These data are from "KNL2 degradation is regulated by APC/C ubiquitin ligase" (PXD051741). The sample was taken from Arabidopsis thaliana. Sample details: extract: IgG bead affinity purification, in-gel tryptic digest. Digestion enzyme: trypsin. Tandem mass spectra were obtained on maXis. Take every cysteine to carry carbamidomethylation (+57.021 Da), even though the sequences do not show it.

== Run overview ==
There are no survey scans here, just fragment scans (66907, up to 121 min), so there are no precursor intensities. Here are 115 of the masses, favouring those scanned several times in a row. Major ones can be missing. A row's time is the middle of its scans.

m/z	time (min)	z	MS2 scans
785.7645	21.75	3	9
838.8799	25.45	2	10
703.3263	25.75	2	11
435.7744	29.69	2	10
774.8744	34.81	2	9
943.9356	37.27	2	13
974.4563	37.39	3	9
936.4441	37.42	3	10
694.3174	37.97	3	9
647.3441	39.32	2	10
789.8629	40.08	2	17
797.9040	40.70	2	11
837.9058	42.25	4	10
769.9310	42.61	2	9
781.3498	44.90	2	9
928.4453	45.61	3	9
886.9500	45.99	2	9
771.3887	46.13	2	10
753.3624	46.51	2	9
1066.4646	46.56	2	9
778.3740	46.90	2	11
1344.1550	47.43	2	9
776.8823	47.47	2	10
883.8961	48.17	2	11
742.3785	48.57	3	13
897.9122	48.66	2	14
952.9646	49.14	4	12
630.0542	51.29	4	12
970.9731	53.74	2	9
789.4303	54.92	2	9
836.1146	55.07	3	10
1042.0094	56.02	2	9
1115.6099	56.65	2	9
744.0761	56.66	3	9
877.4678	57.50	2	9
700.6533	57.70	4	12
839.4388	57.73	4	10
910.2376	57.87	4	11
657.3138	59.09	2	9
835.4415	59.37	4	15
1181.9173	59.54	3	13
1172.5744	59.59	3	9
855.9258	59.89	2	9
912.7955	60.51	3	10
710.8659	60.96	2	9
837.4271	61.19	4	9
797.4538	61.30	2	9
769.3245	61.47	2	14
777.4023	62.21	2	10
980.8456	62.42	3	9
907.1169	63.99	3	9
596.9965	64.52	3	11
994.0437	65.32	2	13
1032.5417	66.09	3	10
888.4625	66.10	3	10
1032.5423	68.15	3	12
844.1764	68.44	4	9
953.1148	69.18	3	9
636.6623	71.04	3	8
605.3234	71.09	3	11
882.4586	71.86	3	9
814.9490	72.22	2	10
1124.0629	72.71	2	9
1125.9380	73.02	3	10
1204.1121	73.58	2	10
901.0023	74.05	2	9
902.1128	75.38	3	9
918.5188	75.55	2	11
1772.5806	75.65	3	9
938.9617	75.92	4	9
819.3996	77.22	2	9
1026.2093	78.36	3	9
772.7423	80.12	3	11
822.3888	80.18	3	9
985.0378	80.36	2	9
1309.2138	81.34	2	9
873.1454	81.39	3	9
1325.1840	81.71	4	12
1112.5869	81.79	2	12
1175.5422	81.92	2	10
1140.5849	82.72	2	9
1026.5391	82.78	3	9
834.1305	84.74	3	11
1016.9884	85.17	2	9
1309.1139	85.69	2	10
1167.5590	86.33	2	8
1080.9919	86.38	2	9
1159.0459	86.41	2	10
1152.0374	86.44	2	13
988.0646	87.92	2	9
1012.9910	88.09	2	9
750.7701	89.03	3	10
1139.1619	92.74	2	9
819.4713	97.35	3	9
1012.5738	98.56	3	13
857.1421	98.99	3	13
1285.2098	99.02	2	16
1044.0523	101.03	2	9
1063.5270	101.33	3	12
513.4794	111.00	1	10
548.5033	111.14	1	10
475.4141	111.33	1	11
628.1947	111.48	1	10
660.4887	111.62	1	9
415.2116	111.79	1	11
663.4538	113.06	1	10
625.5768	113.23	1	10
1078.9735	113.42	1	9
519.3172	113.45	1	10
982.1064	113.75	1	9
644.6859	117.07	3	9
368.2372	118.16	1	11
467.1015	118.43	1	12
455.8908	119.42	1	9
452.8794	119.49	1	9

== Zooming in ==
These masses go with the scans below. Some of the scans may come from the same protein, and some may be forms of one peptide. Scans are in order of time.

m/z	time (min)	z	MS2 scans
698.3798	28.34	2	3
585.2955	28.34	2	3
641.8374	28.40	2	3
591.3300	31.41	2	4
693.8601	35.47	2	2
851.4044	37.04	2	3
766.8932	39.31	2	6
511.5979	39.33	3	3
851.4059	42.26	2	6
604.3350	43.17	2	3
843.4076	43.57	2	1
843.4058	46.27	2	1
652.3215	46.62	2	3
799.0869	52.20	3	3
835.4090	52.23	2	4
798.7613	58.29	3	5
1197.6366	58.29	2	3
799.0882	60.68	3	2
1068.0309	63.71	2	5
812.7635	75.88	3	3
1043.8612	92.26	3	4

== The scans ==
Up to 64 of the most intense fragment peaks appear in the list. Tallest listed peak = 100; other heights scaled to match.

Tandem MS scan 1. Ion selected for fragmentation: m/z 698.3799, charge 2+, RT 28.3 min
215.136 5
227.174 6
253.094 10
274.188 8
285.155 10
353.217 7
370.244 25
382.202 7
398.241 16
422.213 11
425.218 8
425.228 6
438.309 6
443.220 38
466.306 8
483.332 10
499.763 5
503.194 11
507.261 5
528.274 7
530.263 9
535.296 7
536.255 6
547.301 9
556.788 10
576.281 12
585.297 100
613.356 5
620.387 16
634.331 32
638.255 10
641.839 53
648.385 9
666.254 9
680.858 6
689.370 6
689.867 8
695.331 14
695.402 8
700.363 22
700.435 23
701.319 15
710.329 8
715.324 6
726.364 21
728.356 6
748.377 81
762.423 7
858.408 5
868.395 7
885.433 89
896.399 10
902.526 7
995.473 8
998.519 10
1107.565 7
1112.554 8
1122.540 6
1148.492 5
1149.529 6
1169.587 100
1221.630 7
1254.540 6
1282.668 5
Shortlist: {"LLGGGLHNSCIVR": "secure, 99%"}
Source protein: T-complex protein 1 subunit theta (CCT8, Q94K05)
Ion assignments: y2 at 274.188, y4 at 547.301, y5 at 634.331, y6 at 748.377, y7 at 885.433, y7 2+ at 443.220, y8 at 998.519, y8 2+ at 499.763, y9 2+ at 528.274, y10 at 1112.554, y10 2+ at 556.788, y11 at 1169.587, y11 2+ at 585.297, y12 at 1282.668, y12 2+ at 641.839, b2 at 227.174, b5 at 398.241, b7 at 648.385, b8 at 762.423, b9 2+ at 425.228, b12 at 1221.630, y3-NH3 at 370.244, y7-NH3 at 868.395, y11-H2O 2+ at 576.281, a7 at 620.387, parent-H2O 2+ at 689.370, parent-NH3 2+ at 689.867, internal-LGGG at 285.155, internal-GLHN at 422.213

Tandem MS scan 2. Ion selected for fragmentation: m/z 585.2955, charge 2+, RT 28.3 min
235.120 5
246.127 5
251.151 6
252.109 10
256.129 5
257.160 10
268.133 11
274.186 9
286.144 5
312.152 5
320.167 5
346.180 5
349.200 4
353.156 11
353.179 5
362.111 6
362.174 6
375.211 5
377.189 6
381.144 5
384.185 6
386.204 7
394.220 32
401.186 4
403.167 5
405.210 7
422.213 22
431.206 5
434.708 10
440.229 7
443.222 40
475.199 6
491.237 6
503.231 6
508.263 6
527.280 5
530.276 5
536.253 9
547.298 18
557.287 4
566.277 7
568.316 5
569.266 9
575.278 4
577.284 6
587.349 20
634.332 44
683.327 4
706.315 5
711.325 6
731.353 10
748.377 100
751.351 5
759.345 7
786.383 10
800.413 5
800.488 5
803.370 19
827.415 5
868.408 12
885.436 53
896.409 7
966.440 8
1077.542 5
Relative to scan 1, this peptide measures about 226.17 Da lighter. Shared peaks include scan 1's y2, y4, y5, y6, y7 and y7 2+. Moved by the same mass, divided by the ion's charge: that scan's b7 to 422.213 (b5 here), b8 to 536.253 (b6 here), b9 2+ to 312.152 (b7 2+ here).
Shortlist: {"GGGLHNSCIVR": "secure, 99%"}
Source protein: T-complex protein 1 subunit theta (CCT8, Q94K05)
Ion assignments: y2 at 274.186, y4 at 547.298, y5 at 634.332, y6 at 748.377, y7 at 885.436, y7 2+ at 443.222, b5 at 422.213, b6 at 536.253, b7 2+ at 312.152, b9 at 896.409, y2-NH3 at 257.160, y4-NH3 at 530.276, y6-NH3 at 731.353, y7-NH3 at 868.408, y7-NH3 2+ at 434.708, a5 at 394.220, a6 at 508.263, internal-LH at 251.151, internal-HN at 252.109, internal-NSC at 362.111, internal-NSCI at 475.199

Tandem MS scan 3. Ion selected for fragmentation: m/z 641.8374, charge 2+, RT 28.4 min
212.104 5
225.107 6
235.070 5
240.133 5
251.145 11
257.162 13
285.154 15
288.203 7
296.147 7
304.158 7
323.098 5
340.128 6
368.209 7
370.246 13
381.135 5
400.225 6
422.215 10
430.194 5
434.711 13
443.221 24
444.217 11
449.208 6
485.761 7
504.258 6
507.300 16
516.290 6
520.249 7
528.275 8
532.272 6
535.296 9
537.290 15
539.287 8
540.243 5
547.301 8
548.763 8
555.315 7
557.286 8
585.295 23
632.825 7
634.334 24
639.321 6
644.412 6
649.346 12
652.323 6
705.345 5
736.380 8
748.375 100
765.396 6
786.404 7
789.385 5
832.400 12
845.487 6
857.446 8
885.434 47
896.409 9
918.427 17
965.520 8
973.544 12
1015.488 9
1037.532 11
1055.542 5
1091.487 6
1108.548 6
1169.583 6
Relative to scan 2, this peptide measures about 113.08 Da heavier. Shared peaks include scan 2's y4, y5, y6, y7 and y7 2+. Shifted by that mass: scan 2's b5 to 535.296 (b6 here), b6 to 649.346 (b7 here).
Shortlist: {"LGGGLHNSCIVR": "secure, 99%"}
Source protein: T-complex protein 1 subunit theta (CCT8, Q94K05)
Ion assignments: y4 at 547.301, y5 at 634.334, y6 at 748.375, y7 at 885.434, y7 2+ at 443.221, y9 at 1055.542, y9 2+ at 528.275, y11 at 1169.583, y11 2+ at 585.295, b4 at 285.154, b6 at 535.296, b7 at 649.346, b8 at 736.380, b9 at 896.409, b11 at 1108.548, y2-NH3 at 257.162, y3-NH3 at 370.246, y7-NH3 2+ at 434.711, y9-H2O at 1037.532, a6 at 507.300, parent-H2O 2+ at 632.825, internal-GLHN at 422.215

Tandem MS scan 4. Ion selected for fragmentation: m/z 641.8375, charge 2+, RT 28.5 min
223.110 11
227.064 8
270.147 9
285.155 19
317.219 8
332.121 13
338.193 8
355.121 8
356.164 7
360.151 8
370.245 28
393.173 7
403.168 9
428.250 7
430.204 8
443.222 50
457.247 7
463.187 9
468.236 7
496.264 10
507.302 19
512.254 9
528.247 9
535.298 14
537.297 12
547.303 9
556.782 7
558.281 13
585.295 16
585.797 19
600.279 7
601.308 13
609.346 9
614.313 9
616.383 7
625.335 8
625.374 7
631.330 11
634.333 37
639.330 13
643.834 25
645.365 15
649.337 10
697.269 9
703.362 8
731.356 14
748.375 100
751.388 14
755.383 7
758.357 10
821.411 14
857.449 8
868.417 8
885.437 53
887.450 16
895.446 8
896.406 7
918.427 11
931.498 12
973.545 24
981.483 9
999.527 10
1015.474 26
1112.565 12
The same precursor as scan 3 and at about the same time. Shared peaks include that scan's b7, b9, y4, y5, y6, y7, y7 2+ and y11 2+.
Shortlist: {"LGGGLHNSCIVR": "secure, 99%"}
Source protein: T-complex protein 1 subunit theta (CCT8, Q94K05)
Ion assignments: y4 at 547.303, y5 at 634.333, y6 at 748.375, y7 at 885.437, y7 2+ at 443.222, y10 at 1112.565, y10 2+ at 556.782, y11 2+ at 585.295, b4 at 285.155, b6 at 535.298, b7 at 649.337, b9 at 896.406, y3-NH3 at 370.245, y6-NH3 at 731.356, y7-NH3 at 868.417, y8-NH3 at 981.483, b7-H2O at 631.330, a6 at 507.302, y11 2+ iso1 at 585.797

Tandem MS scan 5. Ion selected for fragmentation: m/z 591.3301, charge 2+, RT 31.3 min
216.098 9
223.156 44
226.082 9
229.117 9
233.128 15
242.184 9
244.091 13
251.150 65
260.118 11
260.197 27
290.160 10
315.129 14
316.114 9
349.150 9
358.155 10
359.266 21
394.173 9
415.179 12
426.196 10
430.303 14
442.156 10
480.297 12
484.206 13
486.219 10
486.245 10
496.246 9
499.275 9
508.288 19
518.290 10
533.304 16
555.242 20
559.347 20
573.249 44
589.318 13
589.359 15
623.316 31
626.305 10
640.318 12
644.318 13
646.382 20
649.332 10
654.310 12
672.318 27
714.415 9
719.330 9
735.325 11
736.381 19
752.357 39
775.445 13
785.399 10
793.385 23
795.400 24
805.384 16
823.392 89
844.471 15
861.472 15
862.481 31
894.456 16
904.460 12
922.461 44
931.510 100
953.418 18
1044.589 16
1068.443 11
Shortlist: {"HLSGLDEAVIK": "secure, 99%"}
Source protein: T-complex protein 1 subunit theta (CCT8, Q94K05)
Ion assignments: y2 at 260.197, y3 at 359.266, y4 at 430.303, y5 at 559.347, y8 at 844.471, y9 at 931.510, y10 at 1044.589, b2 at 251.150, b5 at 508.288, b6 at 623.316, b7 at 752.357, b8 at 823.392, b9 at 922.461, y2-H2O at 242.184, b8-H2O at 805.384, b9-H2O at 904.460, a2 at 223.156, a8 at 795.400, internal-LD at 229.117, internal-DEA at 316.114, internal-GLDE at 415.179

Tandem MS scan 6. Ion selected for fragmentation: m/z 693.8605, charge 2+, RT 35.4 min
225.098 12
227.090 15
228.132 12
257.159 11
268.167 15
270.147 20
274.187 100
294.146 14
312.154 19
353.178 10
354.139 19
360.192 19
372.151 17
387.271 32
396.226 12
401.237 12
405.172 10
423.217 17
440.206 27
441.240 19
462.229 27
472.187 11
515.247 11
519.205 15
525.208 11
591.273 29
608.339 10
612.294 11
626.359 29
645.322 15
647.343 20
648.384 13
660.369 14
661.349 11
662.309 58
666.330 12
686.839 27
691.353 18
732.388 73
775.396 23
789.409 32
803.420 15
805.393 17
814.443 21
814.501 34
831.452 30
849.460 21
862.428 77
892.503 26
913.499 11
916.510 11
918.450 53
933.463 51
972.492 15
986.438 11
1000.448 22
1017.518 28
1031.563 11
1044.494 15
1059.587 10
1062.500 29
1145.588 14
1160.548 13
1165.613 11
Shortlist: no reliable match

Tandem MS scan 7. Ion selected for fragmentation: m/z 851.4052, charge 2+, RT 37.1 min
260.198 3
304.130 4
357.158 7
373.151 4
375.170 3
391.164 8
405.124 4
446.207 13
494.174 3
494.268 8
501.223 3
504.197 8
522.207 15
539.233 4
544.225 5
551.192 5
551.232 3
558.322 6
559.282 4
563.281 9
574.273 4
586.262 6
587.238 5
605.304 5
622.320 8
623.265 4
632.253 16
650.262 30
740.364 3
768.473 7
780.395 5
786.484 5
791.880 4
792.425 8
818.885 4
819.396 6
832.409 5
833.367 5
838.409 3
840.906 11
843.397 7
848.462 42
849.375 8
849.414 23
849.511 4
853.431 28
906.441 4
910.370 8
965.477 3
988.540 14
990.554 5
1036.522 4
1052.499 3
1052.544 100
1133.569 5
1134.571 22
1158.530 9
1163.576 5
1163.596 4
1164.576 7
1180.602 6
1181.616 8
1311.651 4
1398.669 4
Shortlist: {"VGM[+15.9949]SMQPYGIQSM[+15.9949]LK": "secure, 98%"}
Source protein: T-complex protein 1 subunit theta (CCT8, Q94K05)
Ion assignments: y2 at 260.198, y4 at 494.268, y5 at 622.320, y7 at 792.425, y9 at 1052.544, y10 at 1180.602, y11 at 1311.651, y12 at 1398.669, b3 at 304.130, b4 at 391.164, b5 at 522.207, b6 at 650.262, b8 at 910.370, y5-CH4SO at 558.322, y5-NH3 at 605.304, y9-CH4SO at 988.540, y10-NH3 at 1163.576, b4-H2O at 373.151, b5-H2O at 504.197, b6-CH4SO at 586.262, b6-H2O at 632.253, internal-MQP at 357.158, internal-M[+15.9949]SMQ at 494.174

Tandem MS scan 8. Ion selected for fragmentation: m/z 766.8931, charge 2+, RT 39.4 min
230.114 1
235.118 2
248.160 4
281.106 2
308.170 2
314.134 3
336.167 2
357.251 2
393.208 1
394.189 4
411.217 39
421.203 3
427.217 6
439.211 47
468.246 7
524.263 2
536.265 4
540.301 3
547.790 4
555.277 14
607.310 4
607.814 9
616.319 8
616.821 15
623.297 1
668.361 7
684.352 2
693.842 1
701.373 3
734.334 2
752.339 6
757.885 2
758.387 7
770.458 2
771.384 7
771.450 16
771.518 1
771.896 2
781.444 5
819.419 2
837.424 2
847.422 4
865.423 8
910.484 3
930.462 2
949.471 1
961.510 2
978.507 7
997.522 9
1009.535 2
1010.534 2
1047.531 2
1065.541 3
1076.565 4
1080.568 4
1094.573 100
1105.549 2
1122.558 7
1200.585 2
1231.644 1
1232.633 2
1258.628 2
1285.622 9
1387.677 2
Shortlist: {"MGLHPSEIISGYTK": "secure, 99%"}
Source protein: T-complex protein 1 subunit theta (CCT8, Q94K05)
Ion assignments: y2 at 248.160, y4 at 468.246, y5 at 555.277, y6 at 668.361, y7 at 781.444, y8 at 910.484, y9 at 997.522, y10 at 1094.573, y10 2+ at 547.790, y11 2+ at 616.319, y13 2+ at 701.373, b4 at 439.211, b5 at 536.265, b6 at 623.297, b7 at 752.339, b8 at 865.423, b9 at 978.507, b10 at 1065.541, b11 at 1122.558, b12 at 1285.622, b13 2+ at 693.842, y10-H2O at 1076.565, y11-H2O 2+ at 607.310, b4-H2O at 421.203, b7-H2O at 734.334, b10-H2O at 1047.531, b10-H2O 2+ at 524.263, a4 at 411.217, a8 at 837.424, parent-H2O 2+ at 757.885, internal-HP at 235.118, internal-GLH at 308.170, internal-PSE at 314.134, internal-PSEI at 427.217, internal-PSEII at 540.301

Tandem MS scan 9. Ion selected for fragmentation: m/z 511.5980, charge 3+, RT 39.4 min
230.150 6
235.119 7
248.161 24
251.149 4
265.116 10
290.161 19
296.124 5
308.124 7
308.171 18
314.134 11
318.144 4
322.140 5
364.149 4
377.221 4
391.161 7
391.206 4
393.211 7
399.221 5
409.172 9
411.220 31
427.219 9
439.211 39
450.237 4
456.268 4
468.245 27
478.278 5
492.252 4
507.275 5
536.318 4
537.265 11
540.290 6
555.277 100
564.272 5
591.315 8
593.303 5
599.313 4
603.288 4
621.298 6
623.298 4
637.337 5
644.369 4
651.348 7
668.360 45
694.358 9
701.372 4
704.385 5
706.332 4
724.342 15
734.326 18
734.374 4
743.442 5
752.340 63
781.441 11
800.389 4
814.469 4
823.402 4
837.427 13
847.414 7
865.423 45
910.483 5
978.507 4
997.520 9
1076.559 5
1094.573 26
The same neutral mass as scan 8, at another charge and at about the same time. Shared peaks include scan 8's y4, y5, y6, y7, y8, y9, y10 and y13 2+.
Shortlist: {"MGLHPSEIISGYTK": "secure, 99%"}
Source protein: T-complex protein 1 subunit theta (CCT8, Q94K05)
Ion assignments: y2 at 248.161, y3 at 411.220, y4 at 468.245, y5 at 555.277, y6 at 668.360, y7 at 781.441, y8 at 910.483, y9 at 997.520, y10 at 1094.573, y13 2+ at 701.372, b4 at 439.211, b6 at 623.298, b7 at 752.340, b8 at 865.423, b9 at 978.507, y2-H2O at 230.150, y3-H2O at 393.211, y4-H2O at 450.237, y5-H2O at 537.265, y10-H2O at 1076.559, b7-H2O at 734.326, b8-H2O at 847.414, a7 at 724.342, a8 at 837.427, internal-HP at 235.119, internal-LH at 251.149, internal-YT at 265.116, internal-PSE-H2O at 296.124, internal-SGY at 308.124, internal-GLH at 308.171, internal-PSE at 314.134, internal-GYT at 322.140, internal-SGYT at 409.172, internal-PSEI at 427.219

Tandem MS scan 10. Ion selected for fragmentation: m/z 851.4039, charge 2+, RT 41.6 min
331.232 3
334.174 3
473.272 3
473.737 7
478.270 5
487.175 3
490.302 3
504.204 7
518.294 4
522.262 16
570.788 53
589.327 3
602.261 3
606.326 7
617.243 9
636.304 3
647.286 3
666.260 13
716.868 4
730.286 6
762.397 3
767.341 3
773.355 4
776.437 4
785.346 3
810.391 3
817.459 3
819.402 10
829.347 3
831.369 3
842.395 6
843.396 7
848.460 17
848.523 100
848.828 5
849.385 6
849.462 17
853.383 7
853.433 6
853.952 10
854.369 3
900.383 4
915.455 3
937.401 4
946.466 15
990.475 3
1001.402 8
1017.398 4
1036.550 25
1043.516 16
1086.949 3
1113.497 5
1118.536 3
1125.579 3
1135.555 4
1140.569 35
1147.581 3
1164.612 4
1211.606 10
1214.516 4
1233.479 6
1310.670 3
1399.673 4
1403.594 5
Shortlist: {"VGM[+15.9949]SM[+15.9949]QPYGIQSMLK": "probable, 90%"}
Source protein: T-complex protein 1 subunit theta (CCT8, Q94K05)
Ion assignments: y4 at 478.270, y5 at 606.326, y7 at 776.437, y9 at 1036.550, y10 at 1164.612, y13 2+ at 773.355, b6 at 666.260, y10-NH3 at 1147.581, b6-CH4SO at 602.261, parent-CH4SO 2+ at 819.402, parent-H2O 2+ at 842.395

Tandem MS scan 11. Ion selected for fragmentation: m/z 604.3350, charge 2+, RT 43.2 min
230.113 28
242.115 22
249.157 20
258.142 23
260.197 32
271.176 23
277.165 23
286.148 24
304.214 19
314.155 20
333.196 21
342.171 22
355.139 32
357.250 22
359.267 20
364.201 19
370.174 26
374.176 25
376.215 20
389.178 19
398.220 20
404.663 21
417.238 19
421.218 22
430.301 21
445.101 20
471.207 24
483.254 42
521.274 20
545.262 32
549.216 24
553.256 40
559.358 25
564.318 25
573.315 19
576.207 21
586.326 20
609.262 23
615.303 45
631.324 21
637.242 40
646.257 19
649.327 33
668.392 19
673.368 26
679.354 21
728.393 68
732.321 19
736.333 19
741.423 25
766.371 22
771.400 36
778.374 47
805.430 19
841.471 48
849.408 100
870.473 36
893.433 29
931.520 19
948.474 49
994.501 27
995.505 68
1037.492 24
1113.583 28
Against scan 5, the neutral mass is about 26.01 Da heavier. The peaks in common include that scan's y2, y3, y4 and y9. Shifted by that mass: that scan's b2 to 277.165, b6 to 649.327, b7 to 778.374, b8 to 849.408, b9 to 948.474.
Shortlist: {"[+26.0157]-HLSGLDEAVIK": "uncertain, 55%"}
Source protein: T-complex protein 1 subunit theta (CCT8, Q94K05), if the peptide is right
Ion assignments: y2 at 260.197, y3 at 359.267, y4 at 430.301, y9 at 931.520, b2 at 277.165, b3 at 364.201, b4 at 421.218, b6 at 649.327, b7 at 778.374, b8 at 849.408, b9 at 948.474, b6-H2O at 631.324, internal-LSG at 258.142

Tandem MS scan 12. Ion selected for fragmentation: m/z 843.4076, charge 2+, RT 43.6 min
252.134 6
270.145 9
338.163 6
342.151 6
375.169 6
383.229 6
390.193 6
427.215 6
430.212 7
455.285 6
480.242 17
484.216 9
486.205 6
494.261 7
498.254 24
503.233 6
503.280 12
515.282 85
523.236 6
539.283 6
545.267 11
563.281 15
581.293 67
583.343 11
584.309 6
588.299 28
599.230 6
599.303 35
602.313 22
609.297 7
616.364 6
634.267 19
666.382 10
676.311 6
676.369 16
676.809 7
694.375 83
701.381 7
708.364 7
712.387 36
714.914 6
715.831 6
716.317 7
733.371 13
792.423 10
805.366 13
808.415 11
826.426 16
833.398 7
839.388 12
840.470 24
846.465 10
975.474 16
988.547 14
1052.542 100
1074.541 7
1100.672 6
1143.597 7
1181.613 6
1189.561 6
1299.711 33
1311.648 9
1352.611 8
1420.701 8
Compared with scan 7, this peptide measures about 16.00 Da lighter. The peaks in common include scan 7's y4, y7, y9 and y11. Moved by the same mass: scan 7's b4 to 375.169, b6 to 634.267.
Shortlist: {"VGMSMQPYGIQSM[+15.9949]LK": "probable, 90%"}
Source protein: T-complex protein 1 subunit theta (CCT8, Q94K05)
Ion assignments: y4 at 494.261, y7 at 792.423, y9 at 1052.542, y11 at 1311.648, b4 at 375.169, b6 at 634.267, y9-CH4SO at 988.547

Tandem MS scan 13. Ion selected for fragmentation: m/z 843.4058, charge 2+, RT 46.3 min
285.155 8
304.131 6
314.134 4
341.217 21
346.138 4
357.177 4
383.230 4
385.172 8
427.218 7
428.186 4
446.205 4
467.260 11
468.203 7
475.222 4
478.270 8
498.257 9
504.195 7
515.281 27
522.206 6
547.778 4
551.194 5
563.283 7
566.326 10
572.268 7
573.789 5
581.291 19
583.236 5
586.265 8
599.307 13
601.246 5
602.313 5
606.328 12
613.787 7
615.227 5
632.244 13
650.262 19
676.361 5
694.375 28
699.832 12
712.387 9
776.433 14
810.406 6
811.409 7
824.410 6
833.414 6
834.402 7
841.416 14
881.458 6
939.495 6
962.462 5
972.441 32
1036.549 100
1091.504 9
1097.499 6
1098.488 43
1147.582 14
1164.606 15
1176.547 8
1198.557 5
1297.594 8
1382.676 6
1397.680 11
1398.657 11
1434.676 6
Against scan 10, the neutral mass is about 16.00 Da lighter. Shared peaks include scan 10's y4, y5, y7, y9 and y10. Shifted by that mass: scan 10's b6 to 650.262.
Shortlist: {"VGM[+15.9949]SMQPYGIQSMLK": "favoured, 75%", "VGMSM[+15.9949]QPYGIQSMLK": "outside chance, 25%"}
Source protein: T-complex protein 1 subunit theta (CCT8, Q94K05)
Ion assignments for the leading candidate: y4 at 478.270, y5 at 606.328, y7 at 776.433, y8 at 939.495, y9 at 1036.549, y10 at 1164.606, y12 at 1382.676, b3 at 304.131, b5 at 522.206, b6 at 650.262, y10-NH3 at 1147.582, b5-H2O at 504.195, b6-CH4SO at 586.265, parent-CH4SO 2+ at 811.409, parent-H2O 2+ at 834.402, internal-QPYG at 446.205

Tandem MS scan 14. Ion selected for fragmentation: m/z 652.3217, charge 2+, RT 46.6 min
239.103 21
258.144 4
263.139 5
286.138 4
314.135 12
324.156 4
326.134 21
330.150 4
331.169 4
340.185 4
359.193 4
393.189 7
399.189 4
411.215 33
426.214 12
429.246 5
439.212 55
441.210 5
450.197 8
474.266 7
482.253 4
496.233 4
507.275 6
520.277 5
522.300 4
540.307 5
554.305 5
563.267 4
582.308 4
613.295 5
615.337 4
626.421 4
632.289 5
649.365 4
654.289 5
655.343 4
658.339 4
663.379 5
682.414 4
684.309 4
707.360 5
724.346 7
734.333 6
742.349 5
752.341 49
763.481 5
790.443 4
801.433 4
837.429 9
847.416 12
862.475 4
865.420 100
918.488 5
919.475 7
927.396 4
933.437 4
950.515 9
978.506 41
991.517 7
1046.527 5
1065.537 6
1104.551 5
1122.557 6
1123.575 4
Against scan 8, this peptide measures about 229.14 Da lighter. Shared peaks include scan 8's b4, b7, b8, b9, b10 and b11. Moved by the same mass: scan 8's y4 to 239.103 (y2 here), y5 to 326.134 (y3 here).
Shortlist: {"MGLHPSEIISGY": "secure, 99%"}
Source protein: T-complex protein 1 subunit theta (CCT8, Q94K05)
Ion assignments: y2 at 239.103, y3 at 326.134, b4 at 439.212, b7 at 752.341, b8 at 865.420, b9 at 978.506, b10 at 1065.537, b11 at 1122.557, b7-H2O at 734.333, b8-H2O at 847.416, b11-H2O at 1104.551, a4 at 411.215, a7 at 724.346, a8 at 837.429, a9 at 950.515, internal-ISG at 258.144, internal-PSE at 314.135

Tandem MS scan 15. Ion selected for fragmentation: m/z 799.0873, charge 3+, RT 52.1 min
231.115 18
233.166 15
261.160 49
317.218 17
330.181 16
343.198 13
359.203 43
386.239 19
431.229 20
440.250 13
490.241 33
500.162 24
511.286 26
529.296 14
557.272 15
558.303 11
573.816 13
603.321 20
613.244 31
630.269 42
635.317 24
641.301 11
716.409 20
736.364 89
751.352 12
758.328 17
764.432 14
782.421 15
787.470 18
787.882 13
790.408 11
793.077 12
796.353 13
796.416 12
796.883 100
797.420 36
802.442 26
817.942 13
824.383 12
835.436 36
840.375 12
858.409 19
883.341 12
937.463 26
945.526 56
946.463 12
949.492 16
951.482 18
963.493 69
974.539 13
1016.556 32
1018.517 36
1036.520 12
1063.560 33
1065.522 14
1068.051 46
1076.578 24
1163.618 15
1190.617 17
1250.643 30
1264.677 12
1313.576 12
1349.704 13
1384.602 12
Shortlist: {"LFVTNDAATIVN[+0.9840]ELEIQHPAAK": "probable, 85%"}
Source protein: T-complex protein 1 subunit theta (CCT8, Q94K05)
Ion assignments: y4 at 386.239, y11 at 1250.643, y12 at 1349.704, y14 2+ at 782.421, y15 2+ at 817.942, y19 2+ at 1018.517, y20 2+ at 1068.051, b2 at 261.160, a2 at 233.166, parent-H2O 3+ at 793.077

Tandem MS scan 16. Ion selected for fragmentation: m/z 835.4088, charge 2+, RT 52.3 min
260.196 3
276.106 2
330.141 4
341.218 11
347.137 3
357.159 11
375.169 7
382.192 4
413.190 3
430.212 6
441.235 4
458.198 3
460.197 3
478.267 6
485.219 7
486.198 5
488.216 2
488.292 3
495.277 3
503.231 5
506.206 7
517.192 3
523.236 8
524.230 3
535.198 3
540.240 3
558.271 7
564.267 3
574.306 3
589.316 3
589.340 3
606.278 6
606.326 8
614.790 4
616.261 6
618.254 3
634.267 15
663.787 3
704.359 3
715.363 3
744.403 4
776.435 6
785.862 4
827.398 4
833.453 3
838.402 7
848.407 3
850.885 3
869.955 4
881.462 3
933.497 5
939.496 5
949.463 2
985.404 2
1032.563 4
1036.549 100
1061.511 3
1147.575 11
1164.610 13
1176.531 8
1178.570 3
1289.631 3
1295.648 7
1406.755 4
Relative to scan 12, this peptide measures about 16.00 Da lighter. Shared peaks include scan 12's b4 and b6. Moved by the same mass: scan 12's y4 to 478.267, y7 to 776.435, y9 to 1036.549, y11 to 1295.648.
Shortlist: {"VGMSMQPYGIQSMLK": "secure, 99%"}
Source protein: T-complex protein 1 subunit theta (CCT8, Q94K05)
Ion assignments: y2 at 260.196, y4 at 478.267, y5 at 606.326, y7 at 776.435, y8 at 939.496, y9 at 1036.549, y10 at 1164.610, y11 at 1295.648, y14 2+ at 785.862, b4 at 375.169, b5 at 506.206, b6 at 634.267, y10-NH3 at 1147.575, b4-H2O at 357.159, b6-H2O at 616.261, internal-SMQ at 347.137

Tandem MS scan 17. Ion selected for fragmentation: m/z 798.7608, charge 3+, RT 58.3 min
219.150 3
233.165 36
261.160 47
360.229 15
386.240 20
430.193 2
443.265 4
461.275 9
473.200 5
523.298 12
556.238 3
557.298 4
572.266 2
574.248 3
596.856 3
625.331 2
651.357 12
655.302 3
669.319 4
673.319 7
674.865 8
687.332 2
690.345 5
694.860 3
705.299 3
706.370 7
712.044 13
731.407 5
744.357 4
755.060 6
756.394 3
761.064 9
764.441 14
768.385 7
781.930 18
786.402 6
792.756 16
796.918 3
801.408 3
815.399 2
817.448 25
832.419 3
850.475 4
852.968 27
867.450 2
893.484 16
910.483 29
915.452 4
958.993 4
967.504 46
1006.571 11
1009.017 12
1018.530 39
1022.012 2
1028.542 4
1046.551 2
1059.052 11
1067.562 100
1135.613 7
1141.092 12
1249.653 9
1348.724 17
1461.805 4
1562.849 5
Compared with scan 15, this peptide measures about 0.98 Da lighter. Recurring here: scan 15's b2 and y4. Shifted by that mass, divided by the ion's charge: scan 15's y11 to 1249.653, y12 to 1348.724, y14 2+ to 781.930, y15 2+ to 817.448, y20 2+ to 1067.562.
Shortlist: {"LFVTNDAATIVNELEIQHPAAK": "secure, 99%"}
Source protein: T-complex protein 1 subunit theta (CCT8, Q94K05)
Ion assignments: y4 at 386.240, y5 at 523.298, y6 at 651.357, y7 at 764.441, y8 at 893.484, y9 at 1006.571, y10 at 1135.613, y11 at 1249.653, y11 2+ at 625.331, y12 at 1348.724, y12 2+ at 674.865, y13 at 1461.805, y13 2+ at 731.407, y14 at 1562.849, y14 2+ at 781.930, y15 2+ at 817.448, y16 2+ at 852.968, y17 2+ at 910.483, y18 2+ at 967.504, y20 2+ at 1067.562, y20 3+ at 712.044, y21 2+ at 1141.092, y21 3+ at 761.064, b2 at 261.160, b3 at 360.229, b4 at 461.275, b6 at 690.345, b8 at 832.419, b10 at 1046.551, y18-NH3 2+ at 958.993, y19-H2O 2+ at 1009.017, y20-NH3 2+ at 1059.052, b4-H2O at 443.265, b6-NH3 at 673.319, b7-NH3 at 744.357, b8-NH3 at 815.399, b9-H2O at 915.452, b10-H2O at 1028.542, a2 at 233.165, parent-H2O 3+ at 792.756, internal-VTND at 430.193

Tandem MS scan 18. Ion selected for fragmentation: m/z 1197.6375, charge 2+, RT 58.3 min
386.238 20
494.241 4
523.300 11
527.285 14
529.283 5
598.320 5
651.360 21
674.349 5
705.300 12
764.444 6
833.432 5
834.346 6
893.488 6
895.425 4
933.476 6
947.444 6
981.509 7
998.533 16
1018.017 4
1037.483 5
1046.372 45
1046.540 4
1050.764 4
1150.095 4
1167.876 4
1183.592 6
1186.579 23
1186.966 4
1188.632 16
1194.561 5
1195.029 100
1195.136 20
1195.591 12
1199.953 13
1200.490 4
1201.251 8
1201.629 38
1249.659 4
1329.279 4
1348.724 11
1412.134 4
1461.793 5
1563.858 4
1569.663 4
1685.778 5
The same neutral mass as scan 17, at another charge and at about the same time. Shared peaks include scan 17's y4, y5, y6, y7, y8, y11 and y12.
Shortlist: {"LFVTNDAATIVNELEIQHPAAK": "probable, 90%"}
Source protein: T-complex protein 1 subunit theta (CCT8, Q94K05)
Ion assignments: y4 at 386.238, y5 at 523.300, y6 at 651.360, y7 at 764.444, y8 at 893.488, y11 at 1249.659, y12 at 1348.724, b9 at 933.476, parent-H2O 2+ at 1188.632

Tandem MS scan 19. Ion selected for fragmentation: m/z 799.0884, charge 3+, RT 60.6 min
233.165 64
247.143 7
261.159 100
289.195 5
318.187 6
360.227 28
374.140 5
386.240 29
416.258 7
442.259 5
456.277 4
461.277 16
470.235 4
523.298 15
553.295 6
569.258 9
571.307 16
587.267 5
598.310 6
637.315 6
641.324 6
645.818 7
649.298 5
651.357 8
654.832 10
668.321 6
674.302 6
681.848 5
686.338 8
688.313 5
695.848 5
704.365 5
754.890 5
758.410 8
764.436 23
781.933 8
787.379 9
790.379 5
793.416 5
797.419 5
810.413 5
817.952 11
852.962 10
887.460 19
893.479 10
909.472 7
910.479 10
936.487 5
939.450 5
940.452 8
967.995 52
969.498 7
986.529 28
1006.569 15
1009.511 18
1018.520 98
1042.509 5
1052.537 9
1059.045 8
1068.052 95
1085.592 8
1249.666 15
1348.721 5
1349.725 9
Same precursor as scan 15, but 8 min later. A modification may sit on another residue here, which would move the fragments between the two sites. Recurring here: that scan's b2, y4, y19 2+ and y20 2+.
Shortlist: {"LFVTN[+0.9840]DAATIVNELEIQHPAAK": "secure, 98%"}
Source protein: T-complex protein 1 subunit theta (CCT8, Q94K05)
Ion assignments: y4 at 386.240, y5 at 523.298, y6 at 651.357, y7 at 764.436, y8 at 893.479, y9 at 1006.569, y11 at 1249.666, y12 at 1348.721, y14 2+ at 781.933, y16 2+ at 852.962, y17 2+ at 910.479, y18 2+ at 967.995, y19 2+ at 1018.520, y20 2+ at 1068.052, b2 at 261.159, b3 at 360.227, b4 at 461.277, y19-H2O 2+ at 1009.511, y20-H2O 2+ at 1059.045, b6-NH3 at 674.302, a2 at 233.165, parent-NH3 3+ at 793.416, internal-FV at 247.143

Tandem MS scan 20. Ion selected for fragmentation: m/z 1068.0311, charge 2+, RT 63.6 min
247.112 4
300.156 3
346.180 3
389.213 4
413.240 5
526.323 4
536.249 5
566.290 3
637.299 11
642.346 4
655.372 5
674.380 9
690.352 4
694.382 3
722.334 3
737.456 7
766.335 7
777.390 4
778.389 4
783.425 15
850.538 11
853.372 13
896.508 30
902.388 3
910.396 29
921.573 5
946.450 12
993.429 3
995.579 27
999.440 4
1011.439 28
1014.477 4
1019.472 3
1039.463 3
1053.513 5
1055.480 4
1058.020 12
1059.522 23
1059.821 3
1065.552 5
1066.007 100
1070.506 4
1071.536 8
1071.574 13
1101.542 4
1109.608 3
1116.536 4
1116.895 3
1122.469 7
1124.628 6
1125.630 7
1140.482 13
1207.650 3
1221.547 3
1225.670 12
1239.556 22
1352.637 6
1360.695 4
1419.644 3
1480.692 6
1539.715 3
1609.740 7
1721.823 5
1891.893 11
Shortlist: {"AVEILEQLVETGSETM[+15.9949]DVR": "secure, 99%"}
Source protein: T-complex protein 1 subunit theta (CCT8, Q94K05)
Ion assignments: y3 at 389.213, y4 at 536.249, y5 at 637.299, y6 at 766.335, y7 at 853.372, y8 at 910.396, y9 at 1011.439, y10 at 1140.482, y11 at 1239.556, y12 at 1352.637, y13 at 1480.692, y14 at 1609.740, b3 at 300.156, b4 at 413.240, b5 at 526.323, b6 at 655.372, b7 at 783.425, b8 at 896.508, b9 at 995.579, b10 at 1124.628, b11 at 1225.670, y9-H2O at 993.429, y10-H2O at 1122.469, y11-H2O at 1221.547, b11-H2O at 1207.650, parent-NH3 2+ at 1059.522, b10 iso1 at 1125.630

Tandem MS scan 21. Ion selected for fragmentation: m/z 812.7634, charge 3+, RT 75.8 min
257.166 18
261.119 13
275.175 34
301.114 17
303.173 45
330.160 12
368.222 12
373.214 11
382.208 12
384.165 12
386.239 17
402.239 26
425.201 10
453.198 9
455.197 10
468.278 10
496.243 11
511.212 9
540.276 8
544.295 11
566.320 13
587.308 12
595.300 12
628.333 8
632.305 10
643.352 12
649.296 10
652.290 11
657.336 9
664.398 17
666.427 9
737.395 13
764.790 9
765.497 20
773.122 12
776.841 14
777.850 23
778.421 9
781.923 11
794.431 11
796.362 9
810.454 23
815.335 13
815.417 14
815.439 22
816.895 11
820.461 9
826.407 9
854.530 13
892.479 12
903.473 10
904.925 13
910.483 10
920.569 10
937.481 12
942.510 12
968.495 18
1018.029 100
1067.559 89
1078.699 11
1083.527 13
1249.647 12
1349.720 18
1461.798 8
Shortlist: {"[+42.0106]-LFVTNDAATIVNELEIQHPAAK": "outside chance, 35%"}
Source protein: T-complex protein 1 subunit theta (CCT8, Q94K05), if the peptide is right
Ion assignments: y4 at 386.239, y11 at 1249.647, y13 at 1461.798, y14 2+ at 781.923, y17 2+ at 910.483, y19 2+ at 1018.029, y20 2+ at 1067.559, b2 at 303.173, b3 at 402.239, a2 at 275.175, internal-NDA at 301.114

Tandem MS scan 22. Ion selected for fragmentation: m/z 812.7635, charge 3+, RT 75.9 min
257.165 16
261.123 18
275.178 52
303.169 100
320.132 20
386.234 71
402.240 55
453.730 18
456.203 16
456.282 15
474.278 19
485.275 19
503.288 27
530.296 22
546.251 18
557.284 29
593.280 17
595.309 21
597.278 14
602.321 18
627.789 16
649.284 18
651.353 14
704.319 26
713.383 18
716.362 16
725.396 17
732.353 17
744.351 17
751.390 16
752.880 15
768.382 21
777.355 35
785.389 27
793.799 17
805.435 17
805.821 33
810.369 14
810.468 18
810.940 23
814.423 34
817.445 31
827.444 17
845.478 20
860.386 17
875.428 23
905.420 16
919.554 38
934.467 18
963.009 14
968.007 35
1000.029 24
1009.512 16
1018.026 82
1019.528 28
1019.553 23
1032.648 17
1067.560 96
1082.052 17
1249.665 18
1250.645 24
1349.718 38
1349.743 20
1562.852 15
Shortlist: {"[+42.0106]-LFVTNDAATIVNELEIQHPAAK": "uncertain, 40%"}
Source protein: T-complex protein 1 subunit theta (CCT8, Q94K05), if the peptide is right
Ion assignments: y4 at 386.234, y6 at 651.353, y11 at 1249.665, y14 at 1562.852, y15 2+ at 817.445, y19 2+ at 1018.026, y20 2+ at 1067.560, b2 at 303.169, b3 at 402.240, b4 at 503.288, b6 at 732.353, y19-NH3 2+ at 1009.512, b4-H2O at 485.275, b7-H2O at 785.389, a2 at 275.178

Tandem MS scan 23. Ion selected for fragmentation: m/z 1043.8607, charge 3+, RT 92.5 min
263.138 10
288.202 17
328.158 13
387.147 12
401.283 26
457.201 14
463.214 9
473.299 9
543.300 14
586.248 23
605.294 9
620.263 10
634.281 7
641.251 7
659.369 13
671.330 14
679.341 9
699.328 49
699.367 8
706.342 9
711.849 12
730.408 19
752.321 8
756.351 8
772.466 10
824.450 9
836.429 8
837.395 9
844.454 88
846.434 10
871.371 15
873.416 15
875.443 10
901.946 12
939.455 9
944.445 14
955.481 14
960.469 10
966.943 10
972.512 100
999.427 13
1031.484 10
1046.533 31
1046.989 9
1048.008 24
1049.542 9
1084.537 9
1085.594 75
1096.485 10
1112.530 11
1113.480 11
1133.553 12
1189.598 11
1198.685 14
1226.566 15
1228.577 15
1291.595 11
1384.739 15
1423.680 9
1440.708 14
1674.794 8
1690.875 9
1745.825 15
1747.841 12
Shortlist: {"AQQEEIGDGANLTISFAGELLQNAEELIR": "secure, 99%"}
Source protein: T-complex protein 1 subunit theta (CCT8, Q94K05)
Ion assignments: y2 at 288.202, y3 at 401.283, y5 at 659.369, y6 at 730.408, y7 at 844.454, y8 at 972.512, y9 at 1085.594, y9 2+ at 543.300, y10 at 1198.685, y12 at 1384.739, b3 at 328.158, b4 at 457.201, b5 at 586.248, b6 at 699.328, b7 at 756.351, b8 at 871.371, b10 at 999.427, b11 at 1113.480, b12 at 1226.566, b14 at 1440.708, b16 at 1674.794, b17 at 1745.825, y8-NH3 at 955.481, y15-H2O 2+ at 836.429, b14-NH3 at 1423.680, a6 at 671.330, internal-QEE at 387.147

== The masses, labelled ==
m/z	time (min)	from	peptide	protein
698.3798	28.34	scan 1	LLGGGLHNSCIVR	CCT8
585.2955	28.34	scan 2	GGGLHNSCIVR	CCT8
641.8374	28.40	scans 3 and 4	LGGGLHNSCIVR	CCT8
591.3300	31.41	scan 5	HLSGLDEAVIK	CCT8
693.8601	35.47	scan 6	not assigned	-
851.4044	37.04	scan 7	VGM[+15.9949]SMQPYGIQSM[+15.9949]LK	CCT8
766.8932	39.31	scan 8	MGLHPSEIISGYTK	CCT8
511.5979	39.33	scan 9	MGLHPSEIISGYTK	CCT8
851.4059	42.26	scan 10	VGM[+15.9949]SM[+15.9949]QPYGIQSMLK	CCT8
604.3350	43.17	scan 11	[+26.0157]-HLSGLDEAVIK (uncertain)	CCT8, if the peptide is right
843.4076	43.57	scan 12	VGMSMQPYGIQSM[+15.9949]LK	CCT8
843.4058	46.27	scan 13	VGM[+15.9949]SMQPYGIQSMLK (site uncertain)	CCT8
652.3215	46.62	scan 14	MGLHPSEIISGY	CCT8
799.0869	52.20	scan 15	LFVTNDAATIVN[+0.9840]ELEIQHPAAK	CCT8
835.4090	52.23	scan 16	VGMSMQPYGIQSMLK	CCT8
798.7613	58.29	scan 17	LFVTNDAATIVNELEIQHPAAK	CCT8
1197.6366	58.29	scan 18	LFVTNDAATIVNELEIQHPAAK	CCT8
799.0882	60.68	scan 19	LFVTN[+0.9840]DAATIVNELEIQHPAAK	CCT8
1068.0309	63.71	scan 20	AVEILEQLVETGSETM[+15.9949]DVR	CCT8
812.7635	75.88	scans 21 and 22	[+42.0106]-LFVTNDAATIVNELEIQHPAAK (only a guess)	CCT8, if the peptide is right
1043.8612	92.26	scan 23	AQQEEIGDGANLTISFAGELLQNAEELIR	CCT8

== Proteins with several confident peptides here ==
- Scans 1, 2, 3, 4, 5, 7, 8, 9, 10, 12, 13, 14, 15, 16, 17, 18, 19, 20 and 23: 10 peptides of T-complex protein 1 subunit theta (CCT8, Q94K05). These scans cover residues 2-16, 21-31, 63-84, 92-134, 139-157 and 210-222 of its 549 residues. Scans 11, 21 and 22 may belong here too.